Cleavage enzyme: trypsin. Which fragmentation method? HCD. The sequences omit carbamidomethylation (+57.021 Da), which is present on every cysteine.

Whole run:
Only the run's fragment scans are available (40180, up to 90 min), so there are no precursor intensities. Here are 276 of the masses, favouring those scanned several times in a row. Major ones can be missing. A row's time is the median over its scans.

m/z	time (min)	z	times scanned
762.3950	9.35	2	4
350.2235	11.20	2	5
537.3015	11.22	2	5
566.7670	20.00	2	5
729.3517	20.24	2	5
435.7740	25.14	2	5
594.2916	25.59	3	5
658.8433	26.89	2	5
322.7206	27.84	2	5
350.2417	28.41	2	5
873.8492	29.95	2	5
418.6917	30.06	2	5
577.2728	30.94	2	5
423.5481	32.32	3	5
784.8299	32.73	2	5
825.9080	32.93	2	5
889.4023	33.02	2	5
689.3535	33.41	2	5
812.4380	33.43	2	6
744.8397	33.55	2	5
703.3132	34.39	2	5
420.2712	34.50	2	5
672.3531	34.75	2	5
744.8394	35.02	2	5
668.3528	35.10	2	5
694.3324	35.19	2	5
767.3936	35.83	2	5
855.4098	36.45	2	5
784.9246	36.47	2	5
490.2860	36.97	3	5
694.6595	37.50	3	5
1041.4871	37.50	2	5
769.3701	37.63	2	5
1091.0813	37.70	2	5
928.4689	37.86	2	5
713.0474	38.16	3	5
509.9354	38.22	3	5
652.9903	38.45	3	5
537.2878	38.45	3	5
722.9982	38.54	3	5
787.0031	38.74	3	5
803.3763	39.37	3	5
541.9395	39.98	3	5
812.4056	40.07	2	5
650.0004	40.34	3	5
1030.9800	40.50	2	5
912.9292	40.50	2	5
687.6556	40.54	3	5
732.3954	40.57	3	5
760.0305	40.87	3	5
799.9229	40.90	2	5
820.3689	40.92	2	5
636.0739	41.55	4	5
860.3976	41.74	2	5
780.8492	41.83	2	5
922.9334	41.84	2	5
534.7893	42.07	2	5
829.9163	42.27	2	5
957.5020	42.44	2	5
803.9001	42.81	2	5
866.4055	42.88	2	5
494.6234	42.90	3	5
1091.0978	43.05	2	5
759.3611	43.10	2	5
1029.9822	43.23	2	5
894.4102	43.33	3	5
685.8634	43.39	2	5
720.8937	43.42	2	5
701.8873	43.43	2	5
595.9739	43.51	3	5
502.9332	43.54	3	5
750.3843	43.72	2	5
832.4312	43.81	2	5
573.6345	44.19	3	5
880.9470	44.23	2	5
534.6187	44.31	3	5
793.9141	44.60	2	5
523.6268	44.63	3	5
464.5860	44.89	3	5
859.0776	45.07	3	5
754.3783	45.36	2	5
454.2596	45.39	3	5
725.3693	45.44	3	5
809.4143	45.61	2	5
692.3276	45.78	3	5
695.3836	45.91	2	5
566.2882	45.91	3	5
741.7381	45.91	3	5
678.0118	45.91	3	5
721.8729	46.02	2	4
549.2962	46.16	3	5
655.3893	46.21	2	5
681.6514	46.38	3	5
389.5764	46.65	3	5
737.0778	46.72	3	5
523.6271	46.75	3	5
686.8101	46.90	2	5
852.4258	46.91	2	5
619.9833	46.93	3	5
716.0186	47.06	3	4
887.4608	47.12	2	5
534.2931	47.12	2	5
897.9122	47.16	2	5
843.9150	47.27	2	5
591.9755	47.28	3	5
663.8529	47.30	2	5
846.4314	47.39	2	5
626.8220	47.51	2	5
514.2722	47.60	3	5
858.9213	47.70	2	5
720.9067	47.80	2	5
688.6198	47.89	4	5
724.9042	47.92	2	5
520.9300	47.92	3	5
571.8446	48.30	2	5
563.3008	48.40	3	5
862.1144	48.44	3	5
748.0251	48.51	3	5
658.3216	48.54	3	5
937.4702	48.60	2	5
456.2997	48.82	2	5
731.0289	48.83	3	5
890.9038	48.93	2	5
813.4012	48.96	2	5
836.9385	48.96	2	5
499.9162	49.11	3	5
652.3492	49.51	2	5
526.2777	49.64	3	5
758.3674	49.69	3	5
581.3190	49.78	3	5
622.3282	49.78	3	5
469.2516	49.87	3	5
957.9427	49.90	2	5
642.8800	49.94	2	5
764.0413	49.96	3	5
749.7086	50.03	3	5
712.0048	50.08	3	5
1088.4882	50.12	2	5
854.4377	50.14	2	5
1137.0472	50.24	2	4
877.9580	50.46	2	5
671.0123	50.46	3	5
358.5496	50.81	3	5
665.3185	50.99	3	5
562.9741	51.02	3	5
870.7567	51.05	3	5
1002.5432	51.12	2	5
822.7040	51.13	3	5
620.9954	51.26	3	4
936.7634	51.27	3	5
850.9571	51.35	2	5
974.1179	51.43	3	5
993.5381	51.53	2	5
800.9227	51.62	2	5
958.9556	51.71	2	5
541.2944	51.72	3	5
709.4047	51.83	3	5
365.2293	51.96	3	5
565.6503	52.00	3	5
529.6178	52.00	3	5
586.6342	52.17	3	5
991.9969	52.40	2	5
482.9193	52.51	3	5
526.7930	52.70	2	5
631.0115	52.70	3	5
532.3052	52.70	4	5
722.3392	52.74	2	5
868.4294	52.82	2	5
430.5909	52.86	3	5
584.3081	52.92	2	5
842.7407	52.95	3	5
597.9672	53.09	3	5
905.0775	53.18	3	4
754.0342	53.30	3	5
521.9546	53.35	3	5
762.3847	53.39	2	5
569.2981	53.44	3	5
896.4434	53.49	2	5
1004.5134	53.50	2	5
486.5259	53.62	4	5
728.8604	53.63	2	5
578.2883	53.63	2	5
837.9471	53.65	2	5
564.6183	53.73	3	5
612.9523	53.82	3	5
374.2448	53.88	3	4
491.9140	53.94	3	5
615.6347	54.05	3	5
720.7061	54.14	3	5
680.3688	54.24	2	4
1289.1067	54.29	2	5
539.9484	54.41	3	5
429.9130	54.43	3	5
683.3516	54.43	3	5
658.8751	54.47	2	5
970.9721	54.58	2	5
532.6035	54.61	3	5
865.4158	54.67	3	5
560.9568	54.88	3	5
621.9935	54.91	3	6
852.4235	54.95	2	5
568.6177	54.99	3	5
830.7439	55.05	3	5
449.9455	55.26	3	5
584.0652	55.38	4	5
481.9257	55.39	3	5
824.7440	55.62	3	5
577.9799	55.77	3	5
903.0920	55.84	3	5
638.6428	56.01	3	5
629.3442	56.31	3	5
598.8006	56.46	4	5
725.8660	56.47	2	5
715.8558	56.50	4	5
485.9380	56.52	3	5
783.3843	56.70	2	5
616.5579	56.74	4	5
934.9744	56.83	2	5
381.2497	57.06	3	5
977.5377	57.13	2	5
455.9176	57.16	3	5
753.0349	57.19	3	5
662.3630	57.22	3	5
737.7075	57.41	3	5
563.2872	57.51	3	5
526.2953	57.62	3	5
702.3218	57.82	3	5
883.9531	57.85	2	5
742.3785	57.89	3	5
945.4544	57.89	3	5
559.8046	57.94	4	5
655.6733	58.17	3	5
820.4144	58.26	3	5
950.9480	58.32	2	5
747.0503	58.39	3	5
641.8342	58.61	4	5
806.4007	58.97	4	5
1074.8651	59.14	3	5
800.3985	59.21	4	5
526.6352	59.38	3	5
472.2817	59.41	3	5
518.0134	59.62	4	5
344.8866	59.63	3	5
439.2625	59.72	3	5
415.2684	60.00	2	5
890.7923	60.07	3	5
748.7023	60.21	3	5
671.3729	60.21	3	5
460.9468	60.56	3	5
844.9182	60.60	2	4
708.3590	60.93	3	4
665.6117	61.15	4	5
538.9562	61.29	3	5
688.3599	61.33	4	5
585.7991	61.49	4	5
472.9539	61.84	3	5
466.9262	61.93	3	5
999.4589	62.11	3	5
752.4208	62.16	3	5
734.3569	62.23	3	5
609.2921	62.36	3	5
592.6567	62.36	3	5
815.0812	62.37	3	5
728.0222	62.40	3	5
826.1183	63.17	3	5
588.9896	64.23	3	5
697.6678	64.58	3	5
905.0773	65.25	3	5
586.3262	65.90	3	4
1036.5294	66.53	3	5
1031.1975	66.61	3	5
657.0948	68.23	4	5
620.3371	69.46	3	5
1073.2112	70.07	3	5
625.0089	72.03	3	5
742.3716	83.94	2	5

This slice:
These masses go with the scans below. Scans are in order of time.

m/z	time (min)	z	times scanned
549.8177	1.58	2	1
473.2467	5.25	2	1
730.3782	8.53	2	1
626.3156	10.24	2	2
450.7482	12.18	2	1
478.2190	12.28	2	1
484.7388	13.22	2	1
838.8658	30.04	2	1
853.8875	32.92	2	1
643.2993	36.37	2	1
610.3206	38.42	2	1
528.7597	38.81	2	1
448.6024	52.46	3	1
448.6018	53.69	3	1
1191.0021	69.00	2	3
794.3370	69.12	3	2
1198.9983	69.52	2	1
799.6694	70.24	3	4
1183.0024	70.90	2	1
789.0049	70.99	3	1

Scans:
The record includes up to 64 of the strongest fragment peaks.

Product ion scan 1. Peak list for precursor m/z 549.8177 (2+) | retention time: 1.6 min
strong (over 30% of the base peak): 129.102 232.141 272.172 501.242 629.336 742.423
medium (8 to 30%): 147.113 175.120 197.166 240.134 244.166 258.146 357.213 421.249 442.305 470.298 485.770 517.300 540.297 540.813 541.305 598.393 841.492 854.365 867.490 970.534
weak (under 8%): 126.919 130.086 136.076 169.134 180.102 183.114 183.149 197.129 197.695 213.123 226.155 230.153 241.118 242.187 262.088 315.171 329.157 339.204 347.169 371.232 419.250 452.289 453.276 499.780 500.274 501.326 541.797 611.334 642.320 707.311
Sequence: KEVIKPGN[+0.9840]GR
Estimated confidence: secure, 99%
Interpreted peaks: 501.242: y5, 232.141: y2, 742.423: y7, 629.336: y6, 841.492: y8, 470.298: b4, 541.305: precursor-17^2, 598.393: b5, 240.134: b2-18, 485.770: y9^2, 540.813: precursor-18^2, 357.213: b3, 867.490: b8, 970.534: y9, 421.249: y8^2, 258.146: b2, 175.120: y1, 442.305: a4, 339.204: b3-18, 347.169: y3, 226.155: internal-KP, 452.289: b4-18, 315.171: y6^2, 242.187: internal-IK, 230.153: a2, 329.157: y3-18, 453.276: b4-17, 241.118: b2-17

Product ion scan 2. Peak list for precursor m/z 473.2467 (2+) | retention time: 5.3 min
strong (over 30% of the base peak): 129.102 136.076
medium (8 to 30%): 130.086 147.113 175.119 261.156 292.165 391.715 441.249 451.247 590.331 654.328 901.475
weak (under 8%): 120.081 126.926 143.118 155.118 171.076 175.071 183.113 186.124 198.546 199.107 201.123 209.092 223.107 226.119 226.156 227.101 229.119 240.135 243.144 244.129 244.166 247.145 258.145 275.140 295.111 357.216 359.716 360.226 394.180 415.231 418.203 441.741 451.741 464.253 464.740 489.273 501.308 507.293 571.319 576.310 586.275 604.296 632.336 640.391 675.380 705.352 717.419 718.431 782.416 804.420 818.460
Sequence: YKM[+15.9949]FVNK
Estimated confidence: secure, 99%
Interpreted peaks: 129.102: y1-18, 136.076: Imm-Y, 654.328: y5, 590.331: y5-64, 147.113: y1, 261.156: y2, 130.086: y1-17, 441.249: precursor-64^2, 391.715: y6^2, 292.165: b2, 507.293: y4, 120.081: Imm-F, 394.180: internal-M[+15.9949]FV, 244.129: y2-17, 782.416: y6, 360.226: y3, 275.140: b2-17, 359.716: y6-64^2, 243.144: y2-18, 586.275: b4

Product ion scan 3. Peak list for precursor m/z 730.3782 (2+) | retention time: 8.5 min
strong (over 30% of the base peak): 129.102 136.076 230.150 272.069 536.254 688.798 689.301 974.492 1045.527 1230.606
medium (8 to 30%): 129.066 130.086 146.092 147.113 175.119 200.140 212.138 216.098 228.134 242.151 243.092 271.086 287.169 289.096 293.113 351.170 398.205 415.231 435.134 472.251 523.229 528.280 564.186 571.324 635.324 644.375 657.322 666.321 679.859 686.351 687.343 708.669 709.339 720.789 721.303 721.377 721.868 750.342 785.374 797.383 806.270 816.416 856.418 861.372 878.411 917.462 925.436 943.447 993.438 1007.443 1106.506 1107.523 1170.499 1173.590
Sequence: TKGQAGTGDVAEAVR
Estimated confidence: secure, 99%
Interpreted peaks: 1230.606: y13, 974.492: y10, 1045.527: y11, 230.150: b2, 816.416: y8, 721.868: precursor-17^2, 175.119: y1, 528.280: y5-17, 917.462: y9, 644.375: y6, 721.377: precursor-18^2, 679.859: y14^2, 212.138: b2-18, 287.169: b3, 1173.590: y12, 398.205: b4-17, 415.231: b4, 216.098: internal-GTG

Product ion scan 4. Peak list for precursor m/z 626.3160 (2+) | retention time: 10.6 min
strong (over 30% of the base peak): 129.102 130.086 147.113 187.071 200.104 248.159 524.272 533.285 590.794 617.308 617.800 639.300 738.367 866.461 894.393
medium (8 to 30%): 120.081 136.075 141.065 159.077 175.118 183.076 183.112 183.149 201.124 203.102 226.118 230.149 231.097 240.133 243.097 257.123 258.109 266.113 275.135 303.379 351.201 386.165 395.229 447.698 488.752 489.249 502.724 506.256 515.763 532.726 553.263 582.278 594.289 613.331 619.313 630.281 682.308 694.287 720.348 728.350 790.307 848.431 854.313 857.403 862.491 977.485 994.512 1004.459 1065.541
Sequence: ADAQKVDEFTK
Estimated confidence: secure, 99%
Interpreted peaks: 738.367: y6, 866.461: y7, 129.102: y1-18, 533.285: y9^2, 147.113: y1, 639.300: y5, 248.159: y2, 187.071: b2, 524.272: y4, 200.104: internal-AQ, 590.794: y10^2, 617.308: precursor-18^2, 130.086: y1-17, 617.800: precursor-17^2, 395.229: y3, 489.249: y8-17^2, 258.109: b3, 857.403: b8, 120.081: Imm-F, 488.752: y8-18^2, 386.165: b4, 613.331: b6, 728.350: b7, 159.077: a2, 1065.541: y9, 720.348: y6-18, 977.485: y8-17, 230.149: y2-18, 994.512: y8, 506.256: y4-18, 1004.459: b9, 553.263: b10^2, 582.278: y10-17^2

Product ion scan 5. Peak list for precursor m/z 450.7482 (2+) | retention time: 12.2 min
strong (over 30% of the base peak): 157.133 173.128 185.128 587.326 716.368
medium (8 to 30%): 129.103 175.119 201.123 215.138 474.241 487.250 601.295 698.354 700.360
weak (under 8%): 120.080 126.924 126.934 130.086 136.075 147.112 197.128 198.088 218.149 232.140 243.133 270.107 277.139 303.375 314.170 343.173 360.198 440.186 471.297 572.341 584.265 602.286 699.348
Sequence: LAELNQGR
Estimated confidence: secure, 98%
Interpreted peaks: 716.368: y6, 157.133: a2, 587.326: y5, 185.128: b2, 474.241: y4, 698.354: y6-18, 175.119: y1, 215.138: internal-EL-28, 232.140: y2, 360.198: y3, 314.170: b3, 699.348: y6-17, 243.133: internal-EL, 343.173: y3-17

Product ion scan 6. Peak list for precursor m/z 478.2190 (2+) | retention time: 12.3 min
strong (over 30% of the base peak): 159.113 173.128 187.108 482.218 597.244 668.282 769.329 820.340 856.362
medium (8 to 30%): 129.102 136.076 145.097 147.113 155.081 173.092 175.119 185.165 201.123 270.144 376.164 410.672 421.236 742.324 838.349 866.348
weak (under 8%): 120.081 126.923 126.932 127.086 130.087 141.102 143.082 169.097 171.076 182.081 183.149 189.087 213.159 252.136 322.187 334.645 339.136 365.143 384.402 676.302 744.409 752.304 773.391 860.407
Sequence: VSTADCFR
Estimated confidence: secure, 99%
Interpreted peaks: 769.329: y6, 856.362: y7, 668.282: y5, 597.244: y4, 482.218: y3, 159.113: a2, 187.108: b2, 145.097: internal-TA-28, 155.081: internal-TA-18, 376.164: y6-18^2, 175.119: y1, 270.144: b3-18, 838.349: y7-18, 173.092: internal-TA, 169.097: b2-18, 322.187: y2, 334.645: y5^2, 752.304: y6-17, 171.076: internal-ST-18, 120.081: Imm-F, 189.087: internal-ST

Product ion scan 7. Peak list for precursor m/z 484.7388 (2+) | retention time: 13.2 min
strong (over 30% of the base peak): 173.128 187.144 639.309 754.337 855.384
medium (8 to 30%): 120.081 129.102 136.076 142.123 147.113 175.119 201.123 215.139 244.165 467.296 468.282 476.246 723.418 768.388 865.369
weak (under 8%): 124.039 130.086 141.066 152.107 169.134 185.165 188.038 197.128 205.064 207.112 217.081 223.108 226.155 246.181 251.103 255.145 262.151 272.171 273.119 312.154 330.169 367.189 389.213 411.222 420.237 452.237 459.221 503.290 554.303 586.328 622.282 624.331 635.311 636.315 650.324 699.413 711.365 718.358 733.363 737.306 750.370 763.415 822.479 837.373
Sequence: ITDYSVDR
Estimated confidence: secure, 99%
Interpreted peaks: 754.337: y6, 855.384: y7, 639.309: y5, 187.144: a2, 175.119: y1, 476.246: y4, 136.076: Imm-Y, 215.139: b2, 312.154: b3-18, 223.108: internal-YS-28, 217.081: internal-TD, 197.128: b2-18, 837.373: y7-18, 251.103: internal-YS, 389.213: y3, 737.306: y6-17, 330.169: b3, 459.221: y4-17, 273.119: y2-17, 622.282: y5-17

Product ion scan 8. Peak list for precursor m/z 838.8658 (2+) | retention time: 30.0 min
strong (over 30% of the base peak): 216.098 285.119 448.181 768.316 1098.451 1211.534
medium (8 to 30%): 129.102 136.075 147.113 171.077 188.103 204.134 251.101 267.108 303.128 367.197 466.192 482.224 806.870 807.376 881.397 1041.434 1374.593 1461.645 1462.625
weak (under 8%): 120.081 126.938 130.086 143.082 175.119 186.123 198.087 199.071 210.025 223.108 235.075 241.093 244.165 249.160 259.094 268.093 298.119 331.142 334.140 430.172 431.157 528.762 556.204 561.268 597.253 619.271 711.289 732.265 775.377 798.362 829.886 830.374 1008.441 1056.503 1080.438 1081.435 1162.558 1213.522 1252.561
Sequence: NTSYIGCIGNDDYGK
Estimated confidence: secure, 99%
Interpreted peaks: 1098.451: y10, 216.098: b2, 285.119: b3-18, 768.316: y7, 1211.534: y11, 448.181: b4-18, 881.397: y8, 136.075: Imm-Y, 188.103: a2, 1374.593: y12, 367.197: y3, 1041.434: y9, 129.102: y1-18, 204.134: y2, 482.224: y4, 251.101: internal-SY, 1461.645: y13, 466.192: b4, 303.128: b3, 147.113: y1, 597.253: y5, 711.289: y6, 223.108: internal-SY-28, 199.071: b2-17, 561.268: b5-18, 198.087: b2-18, 1081.435: y10-17, 186.123: y2-18, 130.086: y1-17, 331.142: internal-IGC, 1080.438: y10-18, 619.271: b6-17

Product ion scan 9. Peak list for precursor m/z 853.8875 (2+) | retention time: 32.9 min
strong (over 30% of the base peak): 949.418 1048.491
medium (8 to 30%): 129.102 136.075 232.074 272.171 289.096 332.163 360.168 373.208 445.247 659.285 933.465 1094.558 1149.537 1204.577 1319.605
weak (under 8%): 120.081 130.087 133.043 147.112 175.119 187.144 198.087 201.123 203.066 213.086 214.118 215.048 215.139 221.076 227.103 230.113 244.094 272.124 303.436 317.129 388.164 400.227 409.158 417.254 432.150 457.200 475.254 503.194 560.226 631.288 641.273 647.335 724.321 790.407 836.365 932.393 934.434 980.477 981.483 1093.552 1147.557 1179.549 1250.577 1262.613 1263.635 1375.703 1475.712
Sequence: ACGVDGVVPGAYCEPR
Estimated confidence: secure, 99%
Interpreted peaks: 949.418: y8, 1048.491: y9, 1319.605: y12, 1204.577: y11, 289.096: b3, 272.171: y2, 232.074: b2, 136.075: Imm-Y, 659.285: b7, 360.168: a4, 631.288: a7, 272.124: internal-GVD, 503.194: b5, 175.119: y1, 388.164: b4, 641.273: b7-18, 1475.712: y14, 932.393: y8-17, 317.129: internal-CGV, 227.103: internal-EP, 133.043: Imm-C(cam), 1147.557: y10

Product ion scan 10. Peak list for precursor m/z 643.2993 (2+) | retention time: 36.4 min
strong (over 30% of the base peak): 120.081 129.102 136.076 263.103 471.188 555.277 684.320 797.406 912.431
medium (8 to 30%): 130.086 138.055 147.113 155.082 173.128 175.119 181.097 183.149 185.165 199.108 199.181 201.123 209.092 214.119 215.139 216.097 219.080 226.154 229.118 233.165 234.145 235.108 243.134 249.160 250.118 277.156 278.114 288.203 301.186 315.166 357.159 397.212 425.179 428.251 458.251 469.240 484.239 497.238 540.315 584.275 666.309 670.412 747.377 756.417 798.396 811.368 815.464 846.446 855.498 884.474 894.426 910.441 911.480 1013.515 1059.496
Sequence: EPFDLEASYSK
Estimated confidence: secure, 99%
Interpreted peaks: 120.081: Imm-F, 471.188: b4-18, 684.320: y6, 136.076: Imm-Y, 555.277: y5, 912.431: y8, 129.102: y1-18, 797.406: y7, 263.103: internal-FD, 209.092: b2-18, 234.145: y2, 484.239: y4, 1059.496: y9, 147.113: y1, 201.123: internal-DL-28, 397.212: y3, 666.309: y6-18, 130.086: y1-17, 584.275: b5-18, 229.118: internal-DL, 235.108: internal-FD-28, 243.134: internal-LE, 199.108: a2, 894.426: y8-18, 215.139: internal-LE-28

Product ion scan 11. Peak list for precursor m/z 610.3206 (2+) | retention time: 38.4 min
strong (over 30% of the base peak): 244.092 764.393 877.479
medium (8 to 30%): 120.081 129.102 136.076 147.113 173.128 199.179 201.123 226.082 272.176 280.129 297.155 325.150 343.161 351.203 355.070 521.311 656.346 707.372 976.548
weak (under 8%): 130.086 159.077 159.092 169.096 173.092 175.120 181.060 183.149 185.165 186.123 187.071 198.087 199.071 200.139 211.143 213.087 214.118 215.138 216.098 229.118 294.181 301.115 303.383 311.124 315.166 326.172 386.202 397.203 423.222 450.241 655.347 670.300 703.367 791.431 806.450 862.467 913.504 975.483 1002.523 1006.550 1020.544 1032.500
Sequence: ENVLGGEGIGFK
Estimated confidence: secure, 99%
Interpreted peaks: 764.393: y8, 877.479: y9, 244.092: b2, 226.082: b2-18, 343.161: b3, 325.150: b3-18, 351.203: y3, 120.081: Imm-F, 707.372: y7, 976.548: y10, 129.102: y1-18, 521.311: y5, 147.113: y1, 216.098: a2, 214.118: internal-NV, 186.123: internal-NV-28, 187.071: internal-GE, 294.181: y2, 130.086: y1-17, 159.077: internal-GE-28, 315.166: a3, 301.115: internal-GGEG

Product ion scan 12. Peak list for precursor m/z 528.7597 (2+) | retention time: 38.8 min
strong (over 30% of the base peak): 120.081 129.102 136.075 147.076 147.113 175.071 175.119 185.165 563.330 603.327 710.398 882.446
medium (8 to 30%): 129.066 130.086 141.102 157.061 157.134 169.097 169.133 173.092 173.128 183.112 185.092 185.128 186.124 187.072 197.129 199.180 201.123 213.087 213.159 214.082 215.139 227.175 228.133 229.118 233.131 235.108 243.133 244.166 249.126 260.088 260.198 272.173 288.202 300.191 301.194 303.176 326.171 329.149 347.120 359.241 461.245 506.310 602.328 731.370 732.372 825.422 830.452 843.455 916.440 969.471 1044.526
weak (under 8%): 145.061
Sequence: SSGDFGFALR
Estimated confidence: secure, 99%
Interpreted peaks: 563.330: y5, 120.081: Imm-F, 710.398: y6, 882.446: y8, 147.076: a2, 175.119: y1, 175.071: b2, 825.422: y7, 506.310: y4, 214.082: b3-18, 359.241: y3, 347.120: b4, 157.134: internal-AL-28, 157.061: b2-18, 288.202: y2, 185.128: internal-AL, 260.088: internal-SGD, 969.471: y9, 145.061: internal-SG

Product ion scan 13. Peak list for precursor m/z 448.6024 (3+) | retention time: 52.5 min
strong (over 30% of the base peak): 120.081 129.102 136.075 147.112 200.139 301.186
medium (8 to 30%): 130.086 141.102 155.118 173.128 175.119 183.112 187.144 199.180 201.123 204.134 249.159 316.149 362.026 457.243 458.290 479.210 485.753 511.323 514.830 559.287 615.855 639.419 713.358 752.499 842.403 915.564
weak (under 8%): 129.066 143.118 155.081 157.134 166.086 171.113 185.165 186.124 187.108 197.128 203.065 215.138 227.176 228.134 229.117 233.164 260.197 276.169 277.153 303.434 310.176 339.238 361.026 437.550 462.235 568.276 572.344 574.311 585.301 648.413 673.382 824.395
Sequence: LSDIYLKPLPGK
Estimated confidence: secure, 99%
Interpreted peaks: 129.102: y1-18, 301.186: y3, 136.075: Imm-Y, 147.112: y1, 511.323: y5, 201.123: b2, 915.564: y8, 173.128: a2, 615.855: y11^2, 752.499: y7, 130.086: y1-17, 639.419: y6, 316.149: b3, 183.112: b2-18, 514.830: y9^2, 204.134: y2, 458.290: y8^2, 249.159: internal-IY-28, 479.210: internal-SDIY, 229.117: internal-DI, 277.153: internal-IY, 186.124: y2-18, 572.344: y10^2, 203.065: internal-SD, 339.238: internal-LKP, 187.108: y2-17, 155.081: internal-PG

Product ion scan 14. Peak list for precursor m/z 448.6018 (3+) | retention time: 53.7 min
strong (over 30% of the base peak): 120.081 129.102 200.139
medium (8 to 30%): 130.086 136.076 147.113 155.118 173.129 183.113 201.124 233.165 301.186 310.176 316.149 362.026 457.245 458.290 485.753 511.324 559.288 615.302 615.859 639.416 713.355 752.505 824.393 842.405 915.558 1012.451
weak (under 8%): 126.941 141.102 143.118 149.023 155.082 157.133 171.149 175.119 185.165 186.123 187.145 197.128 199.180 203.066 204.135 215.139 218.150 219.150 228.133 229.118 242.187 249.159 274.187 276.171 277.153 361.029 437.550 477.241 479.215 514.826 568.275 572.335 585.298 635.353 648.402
Same precursor as scan 13. The peaks in common include that scan's y5, y6, y7, y8, y8^2, y9^2, y10^2 and y11^2.
Sequence: LSDIYLKPLPGK
Estimated confidence: secure, 99%
Interpreted peaks: 129.102: y1-18, 136.076: Imm-Y, 301.186: y3, 147.113: y1, 201.124: b2, 130.086: y1-17, 511.324: y5, 915.558: y8, 752.505: y7, 615.859: y11^2, 183.113: b2-18, 639.416: y6, 316.149: b3, 173.129: a2, 458.290: y8^2, 204.135: y2, 479.215: internal-SDIY, 514.826: y9^2, 572.335: y10^2, 186.123: y2-18

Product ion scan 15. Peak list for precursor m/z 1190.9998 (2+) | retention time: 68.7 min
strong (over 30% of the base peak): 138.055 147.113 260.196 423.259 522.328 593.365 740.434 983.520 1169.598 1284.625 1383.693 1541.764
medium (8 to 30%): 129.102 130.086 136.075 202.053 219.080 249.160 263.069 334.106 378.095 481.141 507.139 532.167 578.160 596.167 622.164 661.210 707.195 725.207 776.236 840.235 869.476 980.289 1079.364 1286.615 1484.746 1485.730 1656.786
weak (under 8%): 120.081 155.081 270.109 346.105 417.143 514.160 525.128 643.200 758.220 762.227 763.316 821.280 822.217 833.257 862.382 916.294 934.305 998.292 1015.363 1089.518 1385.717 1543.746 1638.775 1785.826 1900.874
Sequence: AM[+15.9949]DM[+15.9949]DEDGTVDWNEFAVYLK
Estimated confidence: secure, 99%
Interpreted peaks: 423.259: y3, 1284.625: y10, 593.365: y5, 1169.598: y9, 522.328: y4, 1383.693: y11, 1541.764: y13, 983.520: y8, 260.196: y2, 740.434: y6, 147.113: y1, 334.106: b3, 1656.786: y14, 263.069: internal-M[+15.9949]D, 869.476: y7, 596.167: b5, 219.080: b2, 481.141: b4, 840.235: b7, 129.102: y1-18, 776.236: b7-64, 661.210: b6-64, 532.167: b5-64, 378.095: internal-DM[+15.9949]D, 507.139: internal-DM[+15.9949]DE, 130.086: y1-17, 725.207: b6, 1484.746: y12, 980.289: b9-18, 136.075: Imm-Y, 1079.364: b10-18, 578.160: b5-18, 707.195: b6-18, 1900.874: y16, 1785.826: y15, 120.081: Imm-F, 525.128: internal-M[+15.9949]DM[+15.9949]D, 155.081: b2-64, 417.143: b4-64, 833.257: b8-64, 1638.775: y14-18, 934.305: b9-64, 270.109: b3-64

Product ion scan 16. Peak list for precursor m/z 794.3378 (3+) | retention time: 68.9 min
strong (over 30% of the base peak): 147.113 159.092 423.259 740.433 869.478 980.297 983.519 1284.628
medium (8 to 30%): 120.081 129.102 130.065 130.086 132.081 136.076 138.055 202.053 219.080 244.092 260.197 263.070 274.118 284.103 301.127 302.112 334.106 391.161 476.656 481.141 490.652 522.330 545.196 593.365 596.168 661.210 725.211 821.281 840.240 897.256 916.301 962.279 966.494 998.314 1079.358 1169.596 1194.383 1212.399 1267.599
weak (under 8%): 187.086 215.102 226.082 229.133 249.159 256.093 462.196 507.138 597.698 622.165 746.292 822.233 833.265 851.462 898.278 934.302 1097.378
The same neutral mass as scan 15, in a different charge state and at about the same time. Shared peaks include scan 15's y3, y4, y5, y6, y7, y8, y9 and y10.
Sequence: AM[+15.9949]DM[+15.9949]DEDGTVDWNEFAVYLK
Estimated confidence: secure, 99%
Interpreted peaks: 159.092: Imm-W, 423.259: y3, 983.519: y8, 1284.628: y10, 740.433: y6, 980.297: b9-18, 869.478: y7, 147.113: y1, 593.365: y5, 522.330: y4, 260.197: y2, 1169.596: y9, 274.118: internal-DW-28, 120.081: Imm-F, 130.086: y1-17, 840.240: b7, 1212.399: b11, 596.168: b5, 129.102: y1-18, 725.211: b6, 136.076: Imm-Y, 302.112: internal-DW, 998.314: b9, 244.092: internal-NE, 219.080: b2, 897.256: b8, 481.141: b4, 966.494: y8-17, 1079.358: b10-18, 334.106: b3, 1267.599: y10-17, 263.070: internal-M[+15.9949]D, 661.210: b6-64, 1194.383: b11-18, 301.127: internal-WN, 545.196: internal-DWNE, 391.161: internal-NEF, 215.102: internal-VD, 851.462: y7-18, 833.265: b8-64, 462.196: internal-NEFA, 226.082: internal-NE-18, 822.233: b7-18, 934.302: b9-64, 1097.378: b10, 507.138: internal-DM[+15.9949]DE

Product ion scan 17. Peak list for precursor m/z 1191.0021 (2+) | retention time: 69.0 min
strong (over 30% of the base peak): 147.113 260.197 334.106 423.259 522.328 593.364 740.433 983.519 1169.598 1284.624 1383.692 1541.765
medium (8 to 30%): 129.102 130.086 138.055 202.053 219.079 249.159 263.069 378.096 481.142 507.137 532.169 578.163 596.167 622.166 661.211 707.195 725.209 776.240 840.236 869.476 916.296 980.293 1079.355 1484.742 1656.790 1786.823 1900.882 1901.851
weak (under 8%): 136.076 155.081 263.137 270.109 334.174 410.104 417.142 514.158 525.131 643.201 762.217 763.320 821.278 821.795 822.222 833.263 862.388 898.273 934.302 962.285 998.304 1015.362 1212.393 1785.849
Same neutral mass as scan 16, at another charge and at about the same time. Shared peaks include that scan's y3, y4, y5, y6, y7, y8, y9 and y10.
Sequence: AM[+15.9949]DM[+15.9949]DEDGTVDWNEFAVYLK
Estimated confidence: secure, 99%
Interpreted peaks: 423.259: y3, 1284.624: y10, 593.364: y5, 522.328: y4, 1169.598: y9, 1541.765: y13, 1383.692: y11, 260.197: y2, 740.433: y6, 334.106: b3, 983.519: y8, 147.113: y1, 1656.790: y14, 596.167: b5, 263.069: internal-M[+15.9949]D, 869.476: y7, 219.079: b2, 481.142: b4, 840.236: b7, 661.211: b6-64, 532.169: b5-64, 378.096: internal-DM[+15.9949]D, 507.137: internal-DM[+15.9949]DE, 1484.742: y12, 725.209: b6, 129.102: y1-18, 130.086: y1-17, 776.240: b7-64, 980.293: b9-18, 1079.355: b10-18, 578.163: b5-18, 707.195: b6-18, 934.302: b9-64, 417.142: b4-64, 155.081: b2-64, 998.304: b9, 1212.393: b11, 270.109: b3-64, 525.131: internal-M[+15.9949]DM[+15.9949]D, 833.263: b8-64, 263.137: internal-VY, 136.076: Imm-Y, 822.222: b7-18, 334.174: internal-AVY, 410.104: internal-M[+15.9949]DM[+15.9949]

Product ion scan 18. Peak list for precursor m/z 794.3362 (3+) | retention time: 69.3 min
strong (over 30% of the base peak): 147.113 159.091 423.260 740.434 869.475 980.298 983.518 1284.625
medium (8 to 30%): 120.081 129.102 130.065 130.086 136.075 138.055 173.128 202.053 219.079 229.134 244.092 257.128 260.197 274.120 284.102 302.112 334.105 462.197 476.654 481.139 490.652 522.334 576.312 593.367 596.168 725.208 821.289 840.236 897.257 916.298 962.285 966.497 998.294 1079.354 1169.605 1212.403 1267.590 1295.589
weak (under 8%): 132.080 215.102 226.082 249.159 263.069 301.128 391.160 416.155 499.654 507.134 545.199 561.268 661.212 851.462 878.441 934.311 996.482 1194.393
Same neutral mass as scan 15, at another charge. The peaks in common include scan 15's y3, y4, y5, y6, y7, y8, y9 and y10.
Sequence: AM[+15.9949]DM[+15.9949]DEDGTVDWNEFAVYLK
Estimated confidence: secure, 99%
Interpreted peaks: 159.091: Imm-W, 423.260: y3, 983.518: y8, 1284.625: y10, 740.434: y6, 147.113: y1, 980.298: b9-18, 869.475: y7, 120.081: Imm-F, 593.367: y5, 260.197: y2, 1169.605: y9, 522.334: y4, 129.102: y1-18, 136.075: Imm-Y, 1212.403: b11, 274.120: internal-DW-28, 130.086: y1-17, 840.236: b7, 244.092: internal-NE, 725.208: b6, 302.112: internal-DW, 966.497: y8-17, 481.139: b4, 596.168: b5, 219.079: b2, 1267.590: y10-17, 1079.354: b10-18, 334.105: b3, 462.197: internal-NEFA, 897.257: b8, 263.069: internal-M[+15.9949]D, 545.199: internal-DWNE, 661.212: b6-64, 934.311: b9-64, 391.160: internal-NEF, 226.082: internal-NE-18, 1194.393: b11-18, 416.155: internal-DWN, 301.128: internal-WN, 215.102: internal-VD, 851.462: y7-18

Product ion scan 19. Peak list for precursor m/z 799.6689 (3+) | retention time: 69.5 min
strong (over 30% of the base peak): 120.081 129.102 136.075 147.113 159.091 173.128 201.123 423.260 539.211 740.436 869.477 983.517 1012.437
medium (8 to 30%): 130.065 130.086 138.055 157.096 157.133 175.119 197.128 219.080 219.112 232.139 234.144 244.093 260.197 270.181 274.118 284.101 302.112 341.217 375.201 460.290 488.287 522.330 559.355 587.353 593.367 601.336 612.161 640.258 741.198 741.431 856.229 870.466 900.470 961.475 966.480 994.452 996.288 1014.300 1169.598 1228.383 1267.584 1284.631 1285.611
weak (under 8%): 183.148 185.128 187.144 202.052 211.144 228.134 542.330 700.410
Against scan 16, the neutral mass is about 15.99 Da heavier. Recurring here: scan 16's y3, y4, y5, y6, y7, y8, y9 and y10. Moved by the same mass: scan 16's b5 to 612.161, b6 to 741.198, b7 to 856.229, b9 to 1014.300, b11 to 1228.383.
Sequence: AM[+15.9949]DM[+31.9898]DEDGTVDWNEFAVYLK
Estimated confidence: probable, 85%
Interpreted peaks: 159.091: Imm-W, 423.260: y3, 983.517: y8, 120.081: Imm-F, 136.075: Imm-Y, 740.436: y6, 173.128: internal-TV-28, 129.102: y1-18, 147.113: y1, 869.477: y7, 201.123: internal-TV, 1284.631: y10, 1169.598: y9, 593.367: y5, 260.197: y2, 522.330: y4, 996.288: b9-18, 130.086: y1-17, 244.093: internal-NE, 274.118: internal-DW-28, 1267.584: y10-17, 1228.383: b11, 856.229: b7, 966.480: y8-17, 302.112: internal-DW, 612.161: b5, 1014.300: b9, 219.080: b2, 219.112: internal-FA, 741.198: b6

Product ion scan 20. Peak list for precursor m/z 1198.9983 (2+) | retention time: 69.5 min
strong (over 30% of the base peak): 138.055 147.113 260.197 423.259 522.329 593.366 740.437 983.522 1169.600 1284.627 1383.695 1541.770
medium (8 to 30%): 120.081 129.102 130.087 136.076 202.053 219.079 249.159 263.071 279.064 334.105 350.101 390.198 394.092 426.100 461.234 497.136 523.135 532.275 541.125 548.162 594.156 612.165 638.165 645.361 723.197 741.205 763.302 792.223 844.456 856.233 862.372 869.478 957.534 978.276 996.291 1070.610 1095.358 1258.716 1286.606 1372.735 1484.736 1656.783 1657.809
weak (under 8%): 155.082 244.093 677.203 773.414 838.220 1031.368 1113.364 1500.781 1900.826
The same neutral mass as scan 19, in a different charge state and at about the same time. The peaks in common include that scan's y3, y4, y5, y6, y7, y8, y9 and y10.
Sequence: AM[+15.9949]DM[+31.9898]DEDGTVDWNEFAVYLK
Estimated confidence: probable, 90%
Interpreted peaks: 423.259: y3, 1284.627: y10, 1383.695: y11, 147.113: y1, 593.366: y5, 983.522: y8, 1169.600: y9, 522.329: y4, 260.197: y2, 1541.770: y13, 740.437: y6, 219.079: b2, 1656.783: y14, 612.165: b5, 129.102: y1-18, 856.233: b7, 869.478: y7, 996.291: b9-18, 334.105: b3, 1484.736: y12, 497.136: b4, 279.064: internal-DM[+31.9898], 741.205: b6, 130.087: y1-17, 541.125: internal-M[+15.9949]DM[+31.9898]D, 548.162: b5-64, 394.092: internal-DM[+31.9898]D, 136.076: Imm-Y, 523.135: internal-DM[+31.9898]DE, 426.100: internal-M[+15.9949]DM[+31.9898], 263.071: internal-M[+15.9949]D, 1095.358: b10-18, 723.197: b6-18, 120.081: Imm-F, 594.156: b5-18, 677.203: b6-64, 155.082: b2-64, 1113.364: b10, 244.093: internal-NE, 838.220: b7-18

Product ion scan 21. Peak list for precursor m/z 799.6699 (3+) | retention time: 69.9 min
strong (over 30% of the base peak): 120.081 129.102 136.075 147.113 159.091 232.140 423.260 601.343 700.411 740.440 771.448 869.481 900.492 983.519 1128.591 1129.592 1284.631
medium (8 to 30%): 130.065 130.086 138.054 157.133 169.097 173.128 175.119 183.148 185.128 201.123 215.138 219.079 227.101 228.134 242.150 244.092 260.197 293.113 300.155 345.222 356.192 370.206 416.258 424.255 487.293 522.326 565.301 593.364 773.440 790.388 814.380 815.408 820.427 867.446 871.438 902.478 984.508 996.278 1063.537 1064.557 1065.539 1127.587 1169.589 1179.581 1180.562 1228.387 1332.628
The same precursor as scan 19 and at about the same time. The peaks in common include scan 19's y3, y4, y5, y6, y7, y8, y9 and y10.
Sequence: AM[+15.9949]DM[+31.9898]DEDGTVDWNEFAVYLK
Estimated confidence: favoured, 80%
Interpreted peaks: 136.075: Imm-Y, 159.091: Imm-W, 120.081: Imm-F, 129.102: y1-18, 423.260: y3, 147.113: y1, 1284.631: y10, 983.519: y8, 869.481: y7, 740.440: y6, 130.086: y1-17, 260.197: y2, 522.326: y4, 1169.589: y9, 593.364: y5, 1228.387: b11, 996.278: b9-18, 219.079: b2

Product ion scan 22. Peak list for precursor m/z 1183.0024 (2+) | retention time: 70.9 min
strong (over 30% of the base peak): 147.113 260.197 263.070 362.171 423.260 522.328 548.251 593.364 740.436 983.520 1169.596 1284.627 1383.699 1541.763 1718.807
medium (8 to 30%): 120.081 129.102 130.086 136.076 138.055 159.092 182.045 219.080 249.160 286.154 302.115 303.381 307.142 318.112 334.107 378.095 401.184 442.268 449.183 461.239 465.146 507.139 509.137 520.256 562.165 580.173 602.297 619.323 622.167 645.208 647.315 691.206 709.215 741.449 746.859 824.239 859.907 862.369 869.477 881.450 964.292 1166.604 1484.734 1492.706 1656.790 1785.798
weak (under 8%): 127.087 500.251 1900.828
Compared with scan 15, this peptide measures about 15.99 Da lighter. Shared peaks include scan 15's y7, y8, y9, y10, y11, y12, y13 and y14. Shifted by that mass: that scan's b4 to 465.146, b5 to 580.173, b6 to 709.215, b7 to 824.239.
Sequence: AM[+15.9949]DMDEDGTVDWNEFAVYLK
Estimated confidence: probable, 85%
Other candidates: AMDM[+15.9949]DEDGTVDWNEFAVYLK [outside chance, 15%]
Same sequence; the site is what is uncertain.
Interpreted peaks under the best match: 423.260: y3, 1284.627: y10, 1383.699: y11, 1169.596: y9, 522.328: y4, 147.113: y1, 593.364: y5, 260.197: y2, 740.436: y6, 983.520: y8, 263.070: internal-M[+15.9949]D, 1541.763: y13, 334.107: b3, 1656.790: y14, 580.173: b5, 159.092: Imm-W, 129.102: y1-18, 302.115: internal-DW, 401.184: internal-VDW, 824.239: b7, 869.477: y7, 964.292: b9-18, 1484.734: y12, 136.076: Imm-Y, 465.146: b4, 709.215: b6, 130.086: y1-17, 562.165: b5-18, 509.137: internal-M[+15.9949]DMD, 120.081: Imm-F, 219.080: b2, 691.206: b6-18

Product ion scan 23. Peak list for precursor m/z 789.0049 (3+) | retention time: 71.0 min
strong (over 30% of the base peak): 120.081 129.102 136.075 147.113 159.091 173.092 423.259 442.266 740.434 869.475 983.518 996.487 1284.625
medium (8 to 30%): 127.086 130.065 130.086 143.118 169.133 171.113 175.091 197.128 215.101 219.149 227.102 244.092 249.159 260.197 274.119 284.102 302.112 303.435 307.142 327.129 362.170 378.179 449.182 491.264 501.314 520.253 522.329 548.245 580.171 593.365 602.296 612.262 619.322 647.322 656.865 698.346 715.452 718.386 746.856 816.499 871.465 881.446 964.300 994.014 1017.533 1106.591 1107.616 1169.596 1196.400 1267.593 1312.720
Same neutral mass as scan 22, at another charge and at about the same time. A modification may sit on another residue here, which would move the fragments between the two sites. Recurring here: that scan's y3, y4, y5, y6, y7, y8, y9 and y10.
Sequence: AMDM[+15.9949]DEDGTVDWNEFAVYLK
Estimated confidence: uncertain, 60%
Other candidates: AM[+15.9949]DMDEDGTVDWNEFAVYLK [outside chance, 35%]
Same sequence; the site is what is uncertain.
Interpreted peaks under the best match: 159.091: Imm-W, 120.081: Imm-F, 423.259: y3, 983.518: y8, 740.434: y6, 136.075: Imm-Y, 147.113: y1, 129.102: y1-18, 1284.625: y10, 869.475: y7, 260.197: y2, 302.112: internal-DW, 964.300: b9-18, 522.329: y4, 274.119: internal-DW-28, 593.365: y5, 175.091: a2, 244.092: internal-NE, 130.086: y1-17, 1169.596: y9, 1196.400: b11, 143.118: internal-AV-28, 580.171: b5, 1267.593: y10-17, 215.101: internal-VD, 171.113: internal-AV
Probably co-isolated: VFDWVPEPNDGLDYVQLACK/3 at m/z 789.05, with 307.142: y2, 362.170: b3, 378.179: y3, 491.264: y4, 619.322: y5, 647.322: b5, 718.386: y6, 996.487: y8

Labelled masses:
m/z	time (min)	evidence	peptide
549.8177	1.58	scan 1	KEVIKPGN[+0.9840]GR
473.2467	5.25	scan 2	YKM[+15.9949]FVNK
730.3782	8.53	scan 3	TKGQAGTGDVAEAVR
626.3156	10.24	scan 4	ADAQKVDEFTK
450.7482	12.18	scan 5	LAELNQGR
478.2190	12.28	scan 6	VSTADCFR
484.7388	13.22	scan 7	ITDYSVDR
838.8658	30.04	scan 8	NTSYIGCIGNDDYGK
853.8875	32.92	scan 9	ACGVDGVVPGAYCEPR
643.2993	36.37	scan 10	EPFDLEASYSK
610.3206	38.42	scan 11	ENVLGGEGIGFK
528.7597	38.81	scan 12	SSGDFGFALR
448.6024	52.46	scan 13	LSDIYLKPLPGK
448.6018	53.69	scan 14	LSDIYLKPLPGK
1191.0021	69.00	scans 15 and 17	AM[+15.9949]DM[+15.9949]DEDGTVDWNEFAVYLK
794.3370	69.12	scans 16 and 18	AM[+15.9949]DM[+15.9949]DEDGTVDWNEFAVYLK
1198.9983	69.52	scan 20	AM[+15.9949]DM[+31.9898]DEDGTVDWNEFAVYLK
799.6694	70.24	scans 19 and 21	AM[+15.9949]DM[+31.9898]DEDGTVDWNEFAVYLK
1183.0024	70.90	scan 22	AM[+15.9949]DMDEDGTVDWNEFAVYLK (site uncertain)
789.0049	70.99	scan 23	AMDM[+15.9949]DEDGTVDWNEFAVYLK (site uncertain)